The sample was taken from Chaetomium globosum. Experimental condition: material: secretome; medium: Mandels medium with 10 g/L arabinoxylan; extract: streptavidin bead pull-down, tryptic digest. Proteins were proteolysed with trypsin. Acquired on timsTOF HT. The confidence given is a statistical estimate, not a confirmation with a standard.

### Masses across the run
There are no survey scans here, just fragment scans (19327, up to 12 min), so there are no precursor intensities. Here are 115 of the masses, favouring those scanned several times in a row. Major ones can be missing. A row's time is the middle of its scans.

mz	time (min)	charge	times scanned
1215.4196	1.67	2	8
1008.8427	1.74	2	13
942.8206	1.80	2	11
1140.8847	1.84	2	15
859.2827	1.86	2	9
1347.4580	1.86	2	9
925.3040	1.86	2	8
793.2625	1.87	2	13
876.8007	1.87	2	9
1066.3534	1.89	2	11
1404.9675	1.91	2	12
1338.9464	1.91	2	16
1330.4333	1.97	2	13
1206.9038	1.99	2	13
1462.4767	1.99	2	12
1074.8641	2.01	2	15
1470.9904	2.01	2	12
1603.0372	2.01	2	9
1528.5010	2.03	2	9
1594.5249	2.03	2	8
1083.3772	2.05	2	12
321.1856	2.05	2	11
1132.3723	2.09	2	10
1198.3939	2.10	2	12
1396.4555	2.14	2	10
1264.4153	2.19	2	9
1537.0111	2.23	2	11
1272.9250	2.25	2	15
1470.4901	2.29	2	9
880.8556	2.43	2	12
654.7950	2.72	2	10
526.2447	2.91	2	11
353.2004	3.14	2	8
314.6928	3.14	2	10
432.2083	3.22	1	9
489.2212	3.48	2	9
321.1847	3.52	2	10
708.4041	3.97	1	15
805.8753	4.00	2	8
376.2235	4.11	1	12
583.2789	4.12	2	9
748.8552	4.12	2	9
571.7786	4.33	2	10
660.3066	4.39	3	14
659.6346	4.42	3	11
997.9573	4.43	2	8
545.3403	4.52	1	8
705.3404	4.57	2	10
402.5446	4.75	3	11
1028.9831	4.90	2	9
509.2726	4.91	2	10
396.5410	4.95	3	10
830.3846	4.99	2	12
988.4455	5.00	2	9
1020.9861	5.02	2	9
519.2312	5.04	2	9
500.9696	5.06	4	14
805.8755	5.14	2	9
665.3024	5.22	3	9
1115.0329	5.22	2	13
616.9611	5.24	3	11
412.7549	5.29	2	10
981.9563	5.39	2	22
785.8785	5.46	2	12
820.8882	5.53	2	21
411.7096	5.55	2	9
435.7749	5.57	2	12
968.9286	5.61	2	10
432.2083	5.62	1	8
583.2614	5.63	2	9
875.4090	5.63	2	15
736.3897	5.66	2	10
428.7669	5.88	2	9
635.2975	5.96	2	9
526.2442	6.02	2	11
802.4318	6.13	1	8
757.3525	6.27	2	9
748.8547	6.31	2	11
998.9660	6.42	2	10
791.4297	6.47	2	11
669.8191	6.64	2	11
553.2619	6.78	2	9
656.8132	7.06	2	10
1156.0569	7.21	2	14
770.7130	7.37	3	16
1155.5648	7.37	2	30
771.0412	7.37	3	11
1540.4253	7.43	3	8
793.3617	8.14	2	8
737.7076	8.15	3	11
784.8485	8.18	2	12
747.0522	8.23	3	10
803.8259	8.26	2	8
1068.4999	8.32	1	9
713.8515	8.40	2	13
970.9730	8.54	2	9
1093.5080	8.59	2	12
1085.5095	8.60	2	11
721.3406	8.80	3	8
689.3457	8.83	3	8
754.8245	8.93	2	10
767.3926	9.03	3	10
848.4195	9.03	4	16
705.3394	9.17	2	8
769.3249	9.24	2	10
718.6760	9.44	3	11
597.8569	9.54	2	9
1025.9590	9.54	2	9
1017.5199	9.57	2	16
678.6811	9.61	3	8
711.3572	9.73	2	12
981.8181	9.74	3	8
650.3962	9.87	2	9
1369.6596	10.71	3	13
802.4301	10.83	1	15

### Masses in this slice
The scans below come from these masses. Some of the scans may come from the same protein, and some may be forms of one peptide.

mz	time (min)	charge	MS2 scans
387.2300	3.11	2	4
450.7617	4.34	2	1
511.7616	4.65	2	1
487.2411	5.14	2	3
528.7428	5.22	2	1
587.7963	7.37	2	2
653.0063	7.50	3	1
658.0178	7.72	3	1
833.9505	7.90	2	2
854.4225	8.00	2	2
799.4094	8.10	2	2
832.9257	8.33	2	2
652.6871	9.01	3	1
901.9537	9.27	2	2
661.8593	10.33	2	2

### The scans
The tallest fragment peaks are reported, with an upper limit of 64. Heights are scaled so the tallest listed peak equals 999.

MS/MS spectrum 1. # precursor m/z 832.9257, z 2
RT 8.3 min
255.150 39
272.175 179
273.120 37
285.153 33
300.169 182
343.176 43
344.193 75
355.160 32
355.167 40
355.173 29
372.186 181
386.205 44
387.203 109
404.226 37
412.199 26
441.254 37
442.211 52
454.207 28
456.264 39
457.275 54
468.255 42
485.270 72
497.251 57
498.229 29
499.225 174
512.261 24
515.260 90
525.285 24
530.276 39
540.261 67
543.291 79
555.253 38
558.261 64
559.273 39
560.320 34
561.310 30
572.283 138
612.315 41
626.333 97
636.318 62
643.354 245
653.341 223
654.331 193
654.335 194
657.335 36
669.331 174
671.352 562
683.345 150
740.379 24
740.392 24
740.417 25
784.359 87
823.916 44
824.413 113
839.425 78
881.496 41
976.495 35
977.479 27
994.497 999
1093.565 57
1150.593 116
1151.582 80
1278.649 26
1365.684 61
Peaks accounted for: y3 (355.173), y4 (442.211), y5 (499.225), y6 (612.315), y7 (669.331), y8 (784.359), y10 (994.497), y11 (1093.565), y12 (1150.593), y13 (1278.649), y14 (1365.684), y14++ (683.345), b2 (300.169), b3 (387.203), b4 (515.260), b5 (572.283), b6 (671.352), b8 (881.496), y10-H2O (976.495), y10-NH3 (977.479), b4-H2O (497.251), b4-NH3 (498.229), b5-NH3 (555.253), b6-H2O (653.341), b6-NH3 (654.331), a2 (272.175), a6 (643.354), p-H2O++ (823.916), p-NH3++ (824.413), internal-SQG (273.120), internal-SQGV (372.186), internal-LSQG (386.205)
Sequence: WLSQGVPIDGIGSQAH
Confidence: confident

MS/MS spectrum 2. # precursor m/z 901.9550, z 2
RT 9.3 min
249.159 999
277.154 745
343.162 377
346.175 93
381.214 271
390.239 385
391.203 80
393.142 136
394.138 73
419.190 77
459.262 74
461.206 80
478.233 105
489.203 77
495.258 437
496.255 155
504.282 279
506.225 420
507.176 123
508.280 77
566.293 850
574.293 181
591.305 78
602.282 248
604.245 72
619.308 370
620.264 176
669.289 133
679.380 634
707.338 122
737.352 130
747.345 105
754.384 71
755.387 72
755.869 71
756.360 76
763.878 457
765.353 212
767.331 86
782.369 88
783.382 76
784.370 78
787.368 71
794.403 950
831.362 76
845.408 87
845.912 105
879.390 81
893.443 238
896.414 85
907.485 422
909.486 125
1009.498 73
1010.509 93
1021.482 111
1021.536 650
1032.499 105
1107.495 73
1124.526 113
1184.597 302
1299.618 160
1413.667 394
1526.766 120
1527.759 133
Peaks accounted for: y3 (381.214), y4 (495.258), y5 (566.293), y6 (679.380), y7 (794.403), y8 (907.485), y9 (1021.536), y10 (1184.597), y11 (1299.618), y12 (1413.667), y12++ (707.338), y13++ (763.878), y14++ (845.408), b2 (277.154), b3 (390.239), b4 (504.282), b5 (619.308), b6 (782.369), b7 (896.414), b8 (1009.498), b9 (1124.526), y4-NH3 (478.233), b5-NH3 (602.282), b6-NH3 (765.353), b7-NH3 (879.390), b9-NH3 (1107.495), a2 (249.159), p-NH3++ (893.443), internal-IND (343.162), internal-NDY (393.142), internal-YIND (506.225), y14++ isotope (845.912)
Sequence: LYINDYNLDIANYAK
Confidence: confident

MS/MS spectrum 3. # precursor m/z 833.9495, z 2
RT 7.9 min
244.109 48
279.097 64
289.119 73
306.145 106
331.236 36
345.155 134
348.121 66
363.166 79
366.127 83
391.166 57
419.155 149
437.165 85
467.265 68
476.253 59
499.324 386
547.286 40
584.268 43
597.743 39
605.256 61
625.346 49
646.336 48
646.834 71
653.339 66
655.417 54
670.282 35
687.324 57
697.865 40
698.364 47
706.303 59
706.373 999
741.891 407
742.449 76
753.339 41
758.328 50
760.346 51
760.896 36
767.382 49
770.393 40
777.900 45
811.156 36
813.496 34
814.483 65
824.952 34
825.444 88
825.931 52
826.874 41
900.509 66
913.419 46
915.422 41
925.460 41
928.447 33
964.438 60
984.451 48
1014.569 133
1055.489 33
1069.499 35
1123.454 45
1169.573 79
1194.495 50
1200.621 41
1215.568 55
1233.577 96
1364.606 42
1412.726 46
Peaks accounted for: y3 (331.236), y5 (499.324), y7 (655.417), y8 (742.449), y9 (813.496), y10 (900.509), y11 (1014.569), y12 (1200.621), y15++ (706.373), y16++ (741.891), b6 (467.265), b7 (653.339), b8 (767.382), b10 (925.460), b12 (1069.499), y15-NH3++ (697.865), a7 (625.346), p-H2O++ (824.952), p-NH3++ (825.444), internal-GW (244.109), y15-NH3++ isotope (698.364)
Sequence: LAAPGGWNSASGVPAALK
Confidence: confident

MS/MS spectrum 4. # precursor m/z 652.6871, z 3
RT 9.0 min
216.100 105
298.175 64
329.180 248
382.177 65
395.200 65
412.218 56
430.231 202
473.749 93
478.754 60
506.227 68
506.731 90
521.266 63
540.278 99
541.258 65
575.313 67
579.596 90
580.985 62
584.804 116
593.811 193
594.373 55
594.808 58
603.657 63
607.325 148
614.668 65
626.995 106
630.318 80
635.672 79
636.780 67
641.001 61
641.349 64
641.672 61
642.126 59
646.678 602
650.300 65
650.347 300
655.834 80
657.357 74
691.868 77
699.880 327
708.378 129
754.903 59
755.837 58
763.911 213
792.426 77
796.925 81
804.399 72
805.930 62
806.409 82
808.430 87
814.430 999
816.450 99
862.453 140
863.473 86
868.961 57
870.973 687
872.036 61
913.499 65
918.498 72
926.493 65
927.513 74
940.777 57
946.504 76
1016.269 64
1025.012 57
Peaks accounted for: y5 (607.325), y6 (708.378), y10++ (593.811), y11++ (650.347), y12++ (699.880), y13++ (763.911), y14++ (814.430), y15++ (870.973), y15+++ (580.985), y16+++ (614.668), b2 (216.100), b3 (329.180), b4 (430.231), b6 (657.357), b10++ (575.313), y8-H2O (926.493), y9-NH3++ (521.266), y10-H2O++ (584.804), y11-H2O++ (641.349), y13-H2O++ (754.903), y14-NH3++ (805.930), y15-NH3++ (862.453), b4-H2O (412.218), b5-H2O (540.278), b5-NH3 (541.258), p-H2O+++ (646.678)
Sequence: NTLTQVIQNHVTTMVTR
Confidence: confident

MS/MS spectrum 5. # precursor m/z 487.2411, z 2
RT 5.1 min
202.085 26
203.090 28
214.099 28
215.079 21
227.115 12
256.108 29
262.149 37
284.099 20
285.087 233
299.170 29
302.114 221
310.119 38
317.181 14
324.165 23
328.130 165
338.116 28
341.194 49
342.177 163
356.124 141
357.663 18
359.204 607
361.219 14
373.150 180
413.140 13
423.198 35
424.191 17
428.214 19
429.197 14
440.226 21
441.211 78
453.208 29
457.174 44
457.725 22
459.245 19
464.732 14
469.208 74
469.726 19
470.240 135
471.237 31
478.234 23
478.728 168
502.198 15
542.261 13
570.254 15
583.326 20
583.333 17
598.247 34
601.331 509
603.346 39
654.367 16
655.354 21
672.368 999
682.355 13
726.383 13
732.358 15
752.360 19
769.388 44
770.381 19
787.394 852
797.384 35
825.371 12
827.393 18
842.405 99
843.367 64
Peaks accounted for: y2 (262.149), y3 (359.204), y5 (601.331), y6 (672.368), y7 (787.394), b2 (302.114), b3 (373.150), y3-H2O (341.194), y3-NH3 (342.177), y4-H2O (470.240), y5-H2O (583.326), y7-H2O (769.388), p-H2O++ (478.234), p-NH3++ (478.728), internal-DAIE (429.197)
Sequence: WDAIEPSR
Confidence: confident

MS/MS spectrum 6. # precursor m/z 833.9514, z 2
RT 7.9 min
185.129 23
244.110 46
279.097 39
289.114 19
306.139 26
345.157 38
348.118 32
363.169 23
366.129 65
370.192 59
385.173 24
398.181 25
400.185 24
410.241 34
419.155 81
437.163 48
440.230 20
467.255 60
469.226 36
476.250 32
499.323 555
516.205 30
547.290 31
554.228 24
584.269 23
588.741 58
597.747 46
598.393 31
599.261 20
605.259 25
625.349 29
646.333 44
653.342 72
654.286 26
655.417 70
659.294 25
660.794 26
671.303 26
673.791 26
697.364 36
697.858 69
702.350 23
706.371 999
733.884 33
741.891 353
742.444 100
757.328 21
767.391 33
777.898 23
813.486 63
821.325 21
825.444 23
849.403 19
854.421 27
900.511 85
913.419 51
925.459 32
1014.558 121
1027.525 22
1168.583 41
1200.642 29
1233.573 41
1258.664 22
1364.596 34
The same precursor as scan 3 and at about the same time. Shared peaks include that scan's y7, y8, y9, y10, y11, y12, y15++ and y16++.
Peaks accounted for: y5 (499.323), y6 (598.393), y7 (655.417), y8 (742.444), y9 (813.486), y10 (900.511), y11 (1014.558), y12 (1200.642), y15++ (706.371), y16++ (741.891), b2 (185.129), b5 (410.241), b6 (467.255), b7 (653.342), b8 (767.391), b9 (854.421), b10 (925.459), b13 (1168.583), y15-H2O++ (697.364), y15-NH3++ (697.858), a7 (625.349), p-NH3++ (825.444), internal-GW (244.110), internal-PGGW (398.181), internal-PGGWNS (599.261)
Sequence: LAAPGGWNSASGVPAALK
Confidence: confident

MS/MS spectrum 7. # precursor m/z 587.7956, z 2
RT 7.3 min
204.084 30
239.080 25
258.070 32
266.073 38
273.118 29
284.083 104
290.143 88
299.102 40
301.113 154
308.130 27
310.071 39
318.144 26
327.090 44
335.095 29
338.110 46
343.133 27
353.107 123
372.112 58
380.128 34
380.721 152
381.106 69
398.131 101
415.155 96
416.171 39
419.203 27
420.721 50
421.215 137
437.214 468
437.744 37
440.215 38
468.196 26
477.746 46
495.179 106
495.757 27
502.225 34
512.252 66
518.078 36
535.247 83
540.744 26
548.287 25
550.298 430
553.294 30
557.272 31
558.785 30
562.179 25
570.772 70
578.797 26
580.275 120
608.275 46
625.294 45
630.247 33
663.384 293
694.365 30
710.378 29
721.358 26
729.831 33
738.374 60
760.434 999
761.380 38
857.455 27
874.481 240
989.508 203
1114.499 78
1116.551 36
Peaks accounted for: y2 (290.143), y3 (437.214), y4 (550.298), y5 (663.384), y6 (760.434), y6++ (380.721), y7 (874.481), y7++ (437.744), y8 (989.508), b3 (301.113), b4 (415.155), b6 (625.294), b7 (738.374), y3-H2O (419.203), y7-NH3 (857.455), b3-NH3 (284.083), b4-NH3 (398.131), b5-NH3 (495.179), b6-NH3 (608.275), b7-NH3 (721.358), a3 (273.118), p-H2O++ (578.797), internal-DNPL (440.215)
Sequence: ANDNPLLFDR
Confidence: confident

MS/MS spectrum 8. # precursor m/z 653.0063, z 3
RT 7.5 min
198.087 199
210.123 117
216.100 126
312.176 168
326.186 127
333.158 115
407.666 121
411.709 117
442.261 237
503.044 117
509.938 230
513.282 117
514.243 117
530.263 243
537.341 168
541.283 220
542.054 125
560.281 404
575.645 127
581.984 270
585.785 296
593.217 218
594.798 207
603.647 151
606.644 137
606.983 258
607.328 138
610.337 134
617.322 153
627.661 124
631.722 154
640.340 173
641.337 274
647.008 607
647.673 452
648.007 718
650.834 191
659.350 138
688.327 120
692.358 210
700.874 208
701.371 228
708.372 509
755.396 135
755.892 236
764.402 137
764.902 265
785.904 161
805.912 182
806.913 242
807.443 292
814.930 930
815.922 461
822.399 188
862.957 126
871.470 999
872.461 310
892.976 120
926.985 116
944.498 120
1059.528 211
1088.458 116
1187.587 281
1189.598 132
Relative to scan 4, the neutral mass is about 0.96 Da heavier. Shared peaks include that scan's b2, y5 and y6. Moved by the same mass, divided by the ion's charge: that scan's y11++ to 650.834, y13++ to 764.402, y15++ to 871.470.
Peaks accounted for: y5 (607.328), y6 (708.372), y7 (807.443), y8 (944.498), y9 (1059.528), y9++ (530.263), y10 (1187.587), y11++ (650.834), y13++ (764.402), y14++ (814.930), y15++ (871.470), b2 (216.100), y10-NH3++ (585.785), y13-H2O++ (755.396), y13-NH3++ (755.892), y14-H2O++ (805.912), y15-NH3++ (862.957), b2-H2O (198.087), b6-NH3 (640.340), p-H2O+++ (647.008)
Sequence: NTLTQVIQN[Deamidated]HVTTMVTR
Confidence: fairly confident

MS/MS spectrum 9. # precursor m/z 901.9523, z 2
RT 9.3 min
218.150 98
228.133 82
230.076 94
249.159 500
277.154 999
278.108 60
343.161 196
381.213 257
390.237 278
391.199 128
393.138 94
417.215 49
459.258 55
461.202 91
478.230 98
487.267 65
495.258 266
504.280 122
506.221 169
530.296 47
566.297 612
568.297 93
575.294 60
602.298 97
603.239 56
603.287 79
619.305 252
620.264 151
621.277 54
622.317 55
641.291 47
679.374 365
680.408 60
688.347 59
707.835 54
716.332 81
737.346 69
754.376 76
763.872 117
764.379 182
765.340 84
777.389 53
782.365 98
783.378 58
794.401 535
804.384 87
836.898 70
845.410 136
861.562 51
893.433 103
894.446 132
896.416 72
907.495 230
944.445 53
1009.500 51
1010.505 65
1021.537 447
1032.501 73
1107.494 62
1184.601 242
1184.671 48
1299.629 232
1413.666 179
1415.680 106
The same precursor as scan 2 and at about the same time. Shared peaks include that scan's y7, y8, y9, y10, y11, y12, y13++ and y14++.
Peaks accounted for: y2 (218.150), y3 (381.213), y4 (495.258), y5 (566.297), y6 (679.374), y7 (794.401), y8 (907.495), y9 (1021.537), y10 (1184.601), y11 (1299.629), y12 (1413.666), y13++ (763.872), y14++ (845.410), b2 (277.154), b3 (390.237), b4 (504.280), b5 (619.305), b6 (782.365), b7 (896.416), b8 (1009.500), y4-NH3 (478.230), y7-NH3 (777.389), y14-NH3++ (836.898), b6-NH3 (765.340), b9-NH3 (1107.494), a2 (249.159), a6 (754.376), p-NH3++ (893.433), internal-IN (228.133), internal-ND (230.076), internal-IND (343.161), internal-YIN (391.199), internal-NDY (393.138), y13++ isotope (764.379)
Sequence: LYINDYNLDIANYAK
Confidence: confident

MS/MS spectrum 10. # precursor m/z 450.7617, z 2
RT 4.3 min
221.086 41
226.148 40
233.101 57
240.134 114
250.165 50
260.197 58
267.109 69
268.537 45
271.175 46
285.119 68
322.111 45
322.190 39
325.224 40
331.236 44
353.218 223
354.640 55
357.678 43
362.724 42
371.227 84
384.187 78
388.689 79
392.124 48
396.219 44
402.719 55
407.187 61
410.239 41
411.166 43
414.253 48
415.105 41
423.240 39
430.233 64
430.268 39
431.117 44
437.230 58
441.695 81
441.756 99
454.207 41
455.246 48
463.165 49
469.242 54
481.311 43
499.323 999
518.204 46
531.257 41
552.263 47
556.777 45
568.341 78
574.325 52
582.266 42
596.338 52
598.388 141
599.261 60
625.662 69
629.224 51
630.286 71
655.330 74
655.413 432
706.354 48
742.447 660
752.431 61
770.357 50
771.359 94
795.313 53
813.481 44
Relative to scan 3, this peptide measures about 766.38 Da lighter. Shared peaks include scan 3's y3, y5, y7, y8 and y9.
Peaks accounted for: y2 (260.197), y3 (331.236), y5 (499.323), y5++ (250.165), y6 (598.388), y7 (655.413), y8 (742.447), y9 (813.481), y8-H2O++ (362.724), b4-H2O (285.119), b5-H2O (384.187), p-H2O++ (441.756), internal-PAA (240.134), internal-PAAL (353.218)
Sequence: SASGVPAALK
Confidence: confident

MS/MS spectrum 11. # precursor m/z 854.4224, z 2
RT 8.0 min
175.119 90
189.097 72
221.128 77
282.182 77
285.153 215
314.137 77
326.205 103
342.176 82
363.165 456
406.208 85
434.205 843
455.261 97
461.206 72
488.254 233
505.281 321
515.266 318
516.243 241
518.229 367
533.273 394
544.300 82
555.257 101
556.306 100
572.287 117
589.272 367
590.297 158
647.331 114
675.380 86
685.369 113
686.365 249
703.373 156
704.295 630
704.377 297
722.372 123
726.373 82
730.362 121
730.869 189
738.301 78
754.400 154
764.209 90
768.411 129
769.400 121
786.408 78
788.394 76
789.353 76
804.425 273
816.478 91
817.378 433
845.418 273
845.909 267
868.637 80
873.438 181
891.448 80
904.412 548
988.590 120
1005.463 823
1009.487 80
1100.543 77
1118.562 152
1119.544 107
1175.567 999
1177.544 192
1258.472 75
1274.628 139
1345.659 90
Peaks accounted for: y1 (175.119), y4 (461.206), y5 (518.229), y6 (589.272), y7 (704.295), y8 (817.378), y9 (904.412), y10 (1005.463), y11 (1118.562), y12 (1175.567), y13 (1274.628), y14 (1345.659), y15++ (730.362), b3 (363.165), b4 (434.205), b5 (533.273), b6 (590.297), b7 (703.373), b8 (804.425), b9 (891.448), y11-H2O (1100.543), b5-H2O (515.266), b5-NH3 (516.243), b6-H2O (572.287), b7-H2O (685.369), b8-H2O (786.408), b9-H2O (873.438), a2 (221.128), a4 (406.208), a5 (505.281), a7 (675.380), p-H2O++ (845.418), p-NH3++ (845.909), internal-NAVG (342.176), y15++ isotope (730.869)
Sequence: TFNAVGLTSLDAGGNDR
Confidence: confident

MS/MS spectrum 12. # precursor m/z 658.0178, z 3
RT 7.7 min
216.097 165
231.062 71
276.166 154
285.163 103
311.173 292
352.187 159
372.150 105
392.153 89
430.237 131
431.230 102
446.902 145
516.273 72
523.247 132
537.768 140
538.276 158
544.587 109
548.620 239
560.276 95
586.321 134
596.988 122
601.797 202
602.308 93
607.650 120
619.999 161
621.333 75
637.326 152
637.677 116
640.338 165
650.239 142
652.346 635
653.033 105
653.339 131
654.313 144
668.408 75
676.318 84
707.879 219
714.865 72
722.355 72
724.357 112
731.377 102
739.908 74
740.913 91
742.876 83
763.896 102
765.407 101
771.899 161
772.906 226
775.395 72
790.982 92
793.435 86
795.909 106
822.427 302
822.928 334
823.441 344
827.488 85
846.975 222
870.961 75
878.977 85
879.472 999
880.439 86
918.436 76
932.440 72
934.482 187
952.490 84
Compared with scan 4, the neutral mass is about 15.99 Da heavier. Recurring here: scan 4's b2 and b4. Shifted by that mass, divided by the ion's charge: that scan's y6 to 724.357, y10++ to 601.797, y12++ to 707.879, y13++ to 771.899, y14++ to 822.427.
Peaks accounted for: y2 (276.166), y6 (724.357), y7 (823.441), y9++ (537.768), y10++ (601.797), y12++ (707.879), y13++ (771.899), y14++ (822.427), y14+++ (548.620), y15++ (878.977), y16+++ (619.999), b2 (216.097), b4 (430.237), y13-CH4SO++ (739.908), y15-CH4SO++ (846.975), b3-H2O (311.173), b6-NH3 (640.338), p-NH3+++ (652.346), y14++ isotope (822.928)
Sequence: NTLTQVIQNHVTTM[Oxidation]VTR
Confidence: confident

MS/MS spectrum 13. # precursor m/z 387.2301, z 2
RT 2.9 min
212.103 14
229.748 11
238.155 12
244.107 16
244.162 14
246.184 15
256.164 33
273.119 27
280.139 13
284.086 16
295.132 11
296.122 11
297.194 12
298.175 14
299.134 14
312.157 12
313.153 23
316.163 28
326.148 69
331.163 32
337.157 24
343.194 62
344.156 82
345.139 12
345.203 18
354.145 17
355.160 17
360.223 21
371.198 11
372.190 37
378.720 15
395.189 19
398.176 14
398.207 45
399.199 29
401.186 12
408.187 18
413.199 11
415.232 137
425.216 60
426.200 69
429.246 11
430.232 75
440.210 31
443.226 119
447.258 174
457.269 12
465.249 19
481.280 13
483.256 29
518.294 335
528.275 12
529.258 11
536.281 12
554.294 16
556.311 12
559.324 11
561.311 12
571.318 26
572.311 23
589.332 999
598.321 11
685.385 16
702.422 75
Peaks accounted for: y2 (246.184), y3 (360.223), y4 (447.258), y5 (518.294), y6 (589.332), y7 (702.422), b3 (256.164), b6 (528.275), y3-NH3 (343.194), y4-H2O (429.246), y4-NH3 (430.232), y6-H2O (571.318), y6-NH3 (572.311), y7-NH3 (685.385), b3-H2O (238.155), p-NH3++ (378.720), internal-ASN (273.119), internal-AASN (344.156), internal-ASNV (372.190)
Sequence: ALAASNVK
Confidence: confident

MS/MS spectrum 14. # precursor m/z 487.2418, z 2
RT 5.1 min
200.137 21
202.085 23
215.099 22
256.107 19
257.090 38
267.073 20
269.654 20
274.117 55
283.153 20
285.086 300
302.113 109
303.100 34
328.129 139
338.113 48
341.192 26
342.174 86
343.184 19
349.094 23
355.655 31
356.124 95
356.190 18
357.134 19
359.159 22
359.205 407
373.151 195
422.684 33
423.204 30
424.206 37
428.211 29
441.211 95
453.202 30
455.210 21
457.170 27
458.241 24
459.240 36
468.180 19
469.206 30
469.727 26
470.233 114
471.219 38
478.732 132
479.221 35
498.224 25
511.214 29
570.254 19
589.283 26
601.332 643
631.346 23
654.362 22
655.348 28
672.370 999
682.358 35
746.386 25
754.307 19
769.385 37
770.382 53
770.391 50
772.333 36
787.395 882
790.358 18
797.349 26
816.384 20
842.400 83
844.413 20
The same precursor as scan 5 and at about the same time. The peaks in common include that scan's b2, b3, y3, y5, y6 and y7.
Peaks accounted for: y3 (359.205), y5 (601.332), y6 (672.370), y7 (787.395), b2 (302.113), b3 (373.151), y3-H2O (341.192), y3-NH3 (342.174), y4-H2O (470.233), y4-NH3 (471.219), y6-H2O (654.362), y6-NH3 (655.348), y7-H2O (769.385), a2 (274.117), p-NH3++ (478.732)
Sequence: WDAIEPSR
Confidence: confident

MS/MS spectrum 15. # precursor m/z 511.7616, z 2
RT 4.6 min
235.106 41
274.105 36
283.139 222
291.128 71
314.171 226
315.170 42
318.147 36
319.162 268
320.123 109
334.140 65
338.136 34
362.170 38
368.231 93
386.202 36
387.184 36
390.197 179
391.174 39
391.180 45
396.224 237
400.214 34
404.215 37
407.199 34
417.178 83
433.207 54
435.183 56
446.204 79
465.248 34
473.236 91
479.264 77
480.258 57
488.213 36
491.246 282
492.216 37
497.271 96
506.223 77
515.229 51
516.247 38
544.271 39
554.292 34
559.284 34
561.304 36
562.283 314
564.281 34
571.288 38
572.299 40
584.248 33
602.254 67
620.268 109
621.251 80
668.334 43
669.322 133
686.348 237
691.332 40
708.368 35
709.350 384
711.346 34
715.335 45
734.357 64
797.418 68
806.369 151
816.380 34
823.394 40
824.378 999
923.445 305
Peaks accounted for: y3 (319.162), y4 (390.197), y5 (491.246), y6 (562.283), y7 (709.350), y8 (824.378), y9 (923.445), b3 (314.171), y5-H2O (473.236), y6-H2O (544.271), y8-H2O (806.369), b7-H2O (686.348), internal-DFA (334.140), internal-VDF (362.170), internal-VDFA (433.207)
Sequence: VVDFATAN[Deamidated]GK
Confidence: fairly confident

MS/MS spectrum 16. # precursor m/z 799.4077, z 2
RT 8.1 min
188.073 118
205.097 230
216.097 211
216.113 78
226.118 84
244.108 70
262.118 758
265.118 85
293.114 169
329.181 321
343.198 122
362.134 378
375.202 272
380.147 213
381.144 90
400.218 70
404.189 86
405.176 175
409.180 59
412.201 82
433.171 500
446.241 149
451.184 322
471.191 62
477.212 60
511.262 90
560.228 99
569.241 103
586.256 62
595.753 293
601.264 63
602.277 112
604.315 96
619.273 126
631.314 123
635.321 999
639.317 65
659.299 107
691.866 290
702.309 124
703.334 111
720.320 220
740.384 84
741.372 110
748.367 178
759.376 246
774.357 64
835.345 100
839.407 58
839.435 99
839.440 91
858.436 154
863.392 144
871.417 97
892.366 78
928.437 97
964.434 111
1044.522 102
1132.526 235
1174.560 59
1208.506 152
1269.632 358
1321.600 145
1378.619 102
Peaks accounted for: y3 (404.189), y5 (631.314), y6 (759.376), y7 (858.436), y8 (1044.522), y10 (1269.632), y10++ (635.321), y11++ (691.866), b2 (216.097), b3 (329.181), b7 (839.440), y6-H2O (741.372), internal-PQW (412.201), internal-PQWV (511.262)
Sequence: SQLPQWVQNINDR
Confidence: confident

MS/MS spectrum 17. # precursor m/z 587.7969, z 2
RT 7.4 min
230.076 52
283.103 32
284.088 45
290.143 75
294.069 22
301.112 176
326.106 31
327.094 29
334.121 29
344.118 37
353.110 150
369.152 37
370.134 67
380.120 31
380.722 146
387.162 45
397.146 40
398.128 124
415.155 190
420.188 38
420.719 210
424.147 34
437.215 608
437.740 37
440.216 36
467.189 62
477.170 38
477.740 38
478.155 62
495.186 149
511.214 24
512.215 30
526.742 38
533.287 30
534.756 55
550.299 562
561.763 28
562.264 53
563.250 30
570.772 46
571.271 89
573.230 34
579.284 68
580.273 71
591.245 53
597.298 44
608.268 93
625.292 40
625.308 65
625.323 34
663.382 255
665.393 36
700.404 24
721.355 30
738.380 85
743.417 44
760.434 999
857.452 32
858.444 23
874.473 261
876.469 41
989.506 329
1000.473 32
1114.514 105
The same precursor as scan 7 and at about the same time. The peaks in common include that scan's y3, y4, y5, y6, y6++, y7, y7++ and y8.
Peaks accounted for: y2 (290.143), y3 (437.215), y4 (550.299), y5 (663.382), y6 (760.434), y6++ (380.722), y7 (874.473), y7++ (437.740), y8 (989.506), b3 (301.112), b4 (415.155), b5 (512.215), b6 (625.292), b7 (738.380), b9 (1000.473), y3-NH3 (420.188), y6-NH3 (743.417), y7-NH3 (857.452), b3-H2O (283.103), b3-NH3 (284.088), b4-H2O (397.146), b4-NH3 (398.128), b5-NH3 (495.186), b6-NH3 (608.268), b7-NH3 (721.355), a4 (387.162), a6 (597.298), p-NH3++ (579.284), internal-ND (230.076), internal-NDN (344.118), internal-DNPL (440.216)
Sequence: ANDNPLLFDR
Confidence: confident

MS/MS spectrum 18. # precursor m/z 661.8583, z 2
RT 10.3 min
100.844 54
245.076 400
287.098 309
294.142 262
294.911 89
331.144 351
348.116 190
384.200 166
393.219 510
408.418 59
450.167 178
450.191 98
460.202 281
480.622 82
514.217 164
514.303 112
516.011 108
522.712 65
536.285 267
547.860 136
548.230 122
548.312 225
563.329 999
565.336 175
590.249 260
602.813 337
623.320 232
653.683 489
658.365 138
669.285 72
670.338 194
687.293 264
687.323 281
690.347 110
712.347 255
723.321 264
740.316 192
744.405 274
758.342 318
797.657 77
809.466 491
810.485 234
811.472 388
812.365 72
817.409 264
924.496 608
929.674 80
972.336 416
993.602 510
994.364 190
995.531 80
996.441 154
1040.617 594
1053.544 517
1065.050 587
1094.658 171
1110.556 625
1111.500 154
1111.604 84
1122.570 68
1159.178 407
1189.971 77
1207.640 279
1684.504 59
Peaks accounted for: y5 (563.329), y7 (809.466), y8 (924.496), y9 (1053.544), y10 (1110.556), b8 (817.409)
Sequence: VLGEDFVGIAFR
Confidence: confident

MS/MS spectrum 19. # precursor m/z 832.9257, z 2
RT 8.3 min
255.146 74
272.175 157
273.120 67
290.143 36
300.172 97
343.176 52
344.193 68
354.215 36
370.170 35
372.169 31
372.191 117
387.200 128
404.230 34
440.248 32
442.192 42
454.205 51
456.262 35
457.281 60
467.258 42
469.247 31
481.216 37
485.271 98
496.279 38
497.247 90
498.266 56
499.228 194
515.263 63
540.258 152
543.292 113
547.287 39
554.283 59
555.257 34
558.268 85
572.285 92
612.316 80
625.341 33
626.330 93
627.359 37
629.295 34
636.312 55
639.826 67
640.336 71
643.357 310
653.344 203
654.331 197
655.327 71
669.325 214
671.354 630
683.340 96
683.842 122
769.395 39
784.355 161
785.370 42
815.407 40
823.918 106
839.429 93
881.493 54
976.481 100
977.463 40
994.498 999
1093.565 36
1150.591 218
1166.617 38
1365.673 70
The same precursor as scan 1 and at about the same time. The peaks in common include scan 1's y6, y7, y8, y10, y11, y12, y14 and y14++.
Peaks accounted for: y5 (499.228), y6 (612.316), y7 (669.325), y8 (784.355), y10 (994.498), y11 (1093.565), y11++ (547.287), y12 (1150.591), y13++ (639.826), y14 (1365.673), y14++ (683.340), b2 (300.172), b3 (387.200), b4 (515.263), b5 (572.285), b6 (671.354), b8 (881.493), b11 (1166.617), y5-H2O (481.216), y10-H2O (976.481), y10-NH3 (977.463), b4-H2O (497.247), b5-H2O (554.283), b5-NH3 (555.257), b6-H2O (653.344), b6-NH3 (654.331), a2 (272.175), a6 (643.357), p-H2O++ (823.918), internal-SQG (273.120), internal-SQGV (372.191), internal-PIDGI (496.279), y14++ isotope (683.842)
Sequence: WLSQGVPIDGIGSQAH
Confidence: confident

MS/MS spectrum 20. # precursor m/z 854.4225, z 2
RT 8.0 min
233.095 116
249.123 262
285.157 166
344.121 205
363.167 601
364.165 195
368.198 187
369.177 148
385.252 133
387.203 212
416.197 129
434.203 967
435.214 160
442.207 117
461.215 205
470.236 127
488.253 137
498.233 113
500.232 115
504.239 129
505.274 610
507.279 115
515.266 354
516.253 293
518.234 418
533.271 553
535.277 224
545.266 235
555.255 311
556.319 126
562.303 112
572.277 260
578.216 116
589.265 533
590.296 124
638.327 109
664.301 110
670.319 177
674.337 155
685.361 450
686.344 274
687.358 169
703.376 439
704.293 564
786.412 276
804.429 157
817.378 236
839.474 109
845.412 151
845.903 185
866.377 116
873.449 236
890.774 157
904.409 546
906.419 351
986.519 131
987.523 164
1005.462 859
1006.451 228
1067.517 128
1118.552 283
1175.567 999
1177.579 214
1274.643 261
The same precursor as scan 11 and at about the same time. Recurring here: that scan's y6, y7, y8, y9, y10, y11, y12 and y13.
Peaks accounted for: y4 (461.215), y5 (518.234), y6 (589.265), y7 (704.293), y8 (817.378), y9 (904.409), y10 (1005.462), y11 (1118.552), y12 (1175.567), y13 (1274.643), b2 (249.123), b3 (363.167), b4 (434.203), b5 (533.271), b6 (590.296), b7 (703.376), b8 (804.429), b4-H2O (416.197), b5-H2O (515.266), b5-NH3 (516.253), b6-H2O (572.277), b7-H2O (685.361), b7-NH3 (686.344), b8-H2O (786.412), b9-H2O (873.449), b10-H2O (986.519), b10-NH3 (987.523), a5 (505.274), a6 (562.303), p-H2O++ (845.412), p-NH3++ (845.903), internal-NAV (285.157), internal-GGND (344.121)
Sequence: TFNAVGLTSLDAGGNDR
Confidence: confident

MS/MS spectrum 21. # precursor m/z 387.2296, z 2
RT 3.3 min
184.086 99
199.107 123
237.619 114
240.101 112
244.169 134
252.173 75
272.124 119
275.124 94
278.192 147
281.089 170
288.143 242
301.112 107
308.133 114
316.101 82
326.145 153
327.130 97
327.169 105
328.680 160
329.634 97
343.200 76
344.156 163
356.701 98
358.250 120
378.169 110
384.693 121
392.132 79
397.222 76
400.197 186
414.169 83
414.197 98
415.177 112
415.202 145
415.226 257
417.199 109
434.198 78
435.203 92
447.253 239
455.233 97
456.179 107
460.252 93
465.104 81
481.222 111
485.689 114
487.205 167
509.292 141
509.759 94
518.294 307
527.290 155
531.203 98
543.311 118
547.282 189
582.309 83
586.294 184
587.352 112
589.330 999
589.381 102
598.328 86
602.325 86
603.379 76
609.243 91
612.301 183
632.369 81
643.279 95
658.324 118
The same precursor as scan 13 and at about the same time. Shared peaks include scan 13's y4, y5 and y6.
Peaks accounted for: y4 (447.253), y5 (518.294), y6 (589.330), y3-NH3 (343.200)
Sequence: ALAASNVK
Confidence: leaning

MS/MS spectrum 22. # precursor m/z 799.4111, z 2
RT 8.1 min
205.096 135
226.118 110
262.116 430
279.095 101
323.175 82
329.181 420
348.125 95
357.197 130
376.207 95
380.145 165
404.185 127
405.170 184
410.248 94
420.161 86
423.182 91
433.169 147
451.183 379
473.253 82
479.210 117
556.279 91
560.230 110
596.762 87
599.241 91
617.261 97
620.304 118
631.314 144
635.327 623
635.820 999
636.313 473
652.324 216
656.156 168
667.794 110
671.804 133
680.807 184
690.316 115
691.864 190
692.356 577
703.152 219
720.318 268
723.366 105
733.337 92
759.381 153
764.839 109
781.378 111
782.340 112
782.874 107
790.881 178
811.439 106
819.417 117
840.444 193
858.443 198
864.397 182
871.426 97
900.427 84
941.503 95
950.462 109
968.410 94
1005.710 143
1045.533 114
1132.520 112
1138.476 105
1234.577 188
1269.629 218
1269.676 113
Same precursor as scan 16 and at about the same time. The peaks in common include scan 16's b3, y3, y5, y6, y7, y10, y10++ and y11++.
Peaks accounted for: y3 (404.185), y5 (631.314), y6 (759.381), y7 (858.443), y10 (1269.629), y10++ (635.327), y11++ (691.864), b3 (329.181), y7-H2O (840.444), b8-NH3 (950.462), p-NH3++ (790.881)
Sequence: SQLPQWVQNINDR
Confidence: confident

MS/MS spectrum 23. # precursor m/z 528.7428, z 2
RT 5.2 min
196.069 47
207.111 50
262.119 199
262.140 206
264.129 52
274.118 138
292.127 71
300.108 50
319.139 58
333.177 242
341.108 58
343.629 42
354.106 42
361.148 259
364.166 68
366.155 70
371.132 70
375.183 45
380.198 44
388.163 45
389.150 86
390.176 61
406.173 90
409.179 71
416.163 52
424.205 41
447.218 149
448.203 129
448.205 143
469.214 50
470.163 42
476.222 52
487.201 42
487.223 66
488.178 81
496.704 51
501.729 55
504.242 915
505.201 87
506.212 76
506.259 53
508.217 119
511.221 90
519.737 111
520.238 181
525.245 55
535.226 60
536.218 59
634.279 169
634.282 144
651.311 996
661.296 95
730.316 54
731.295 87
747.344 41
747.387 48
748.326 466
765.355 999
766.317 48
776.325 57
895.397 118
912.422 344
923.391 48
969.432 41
Peaks accounted for: y2 (262.140), y3 (333.177), y4 (447.218), y5 (504.242), y6 (651.311), y7 (765.355), y8 (912.422), b3 (292.127), b4 (406.173), y6-NH3 (634.282), y7-H2O (747.344), y7-NH3 (748.326), y8-NH3 (895.397), y8-NH3++ (448.203), b3-H2O (274.118), b4-H2O (388.163), b4-NH3 (389.150), b5-H2O (535.226), b5-NH3 (536.218), p-H2O++ (519.737), internal-FN (262.119), internal-NFG (319.139), internal-FGNA (390.176)
Sequence: GSFNFGNADK
Confidence: confident

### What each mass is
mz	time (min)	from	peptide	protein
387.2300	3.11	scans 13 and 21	ALAASNVK	Beta-xylanase (Q2HHK0)
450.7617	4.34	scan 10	SASGVPAALK	Beta-xylanase (Q2HHK0)
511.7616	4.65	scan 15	VVDFATAN[Deamidated]GK	Beta-xylanase (Q2HHK0)
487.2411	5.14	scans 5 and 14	WDAIEPSR	Beta-xylanase (Q2HHK0)
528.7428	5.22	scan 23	GSFNFGNADK	Beta-xylanase (Q2HHK0)
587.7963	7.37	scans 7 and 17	ANDNPLLFDR	Beta-xylanase (Q2HHK0)
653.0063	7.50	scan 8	NTLTQVIQN[Deamidated]HVTTMVTR	Beta-xylanase (Q2HHK0)
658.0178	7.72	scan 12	NTLTQVIQNHVTTM[Oxidation]VTR	Beta-xylanase (Q2HHK0)
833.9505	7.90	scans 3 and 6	LAAPGGWNSASGVPAALK	Beta-xylanase (Q2HHK0)
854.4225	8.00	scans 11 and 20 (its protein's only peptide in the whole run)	TFNAVGLTSLDAGGNDR	Uncharacterized protein (Q2GRS6) (rests on one peptide)
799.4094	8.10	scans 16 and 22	SQLPQWVQNINDR	Beta-xylanase (Q2HHK0)
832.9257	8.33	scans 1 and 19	WLSQGVPIDGIGSQAH	Beta-xylanase (Q2HHK0)
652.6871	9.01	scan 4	NTLTQVIQNHVTTMVTR	Beta-xylanase (Q2HHK0)
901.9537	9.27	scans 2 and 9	LYINDYNLDIANYAK	Beta-xylanase (Q2HHK0)
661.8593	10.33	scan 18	VLGEDFVGIAFR	Beta-xylanase (Q2HHK0)

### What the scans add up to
- Scans 1, 2, 3, 4, 5, 6, 7, 8, 9, 10, 12, 13, 14, 15, 16, 17, 18, 19, 22 and 23: 12 peptides of Beta-xylanase (CHGG_00304, Q2HHK0). These scans cover residues 125-152, 163-192, 221-232, 243-257, 269-310 and 356-365 of its 380 residues. Scan 21 may belong here too.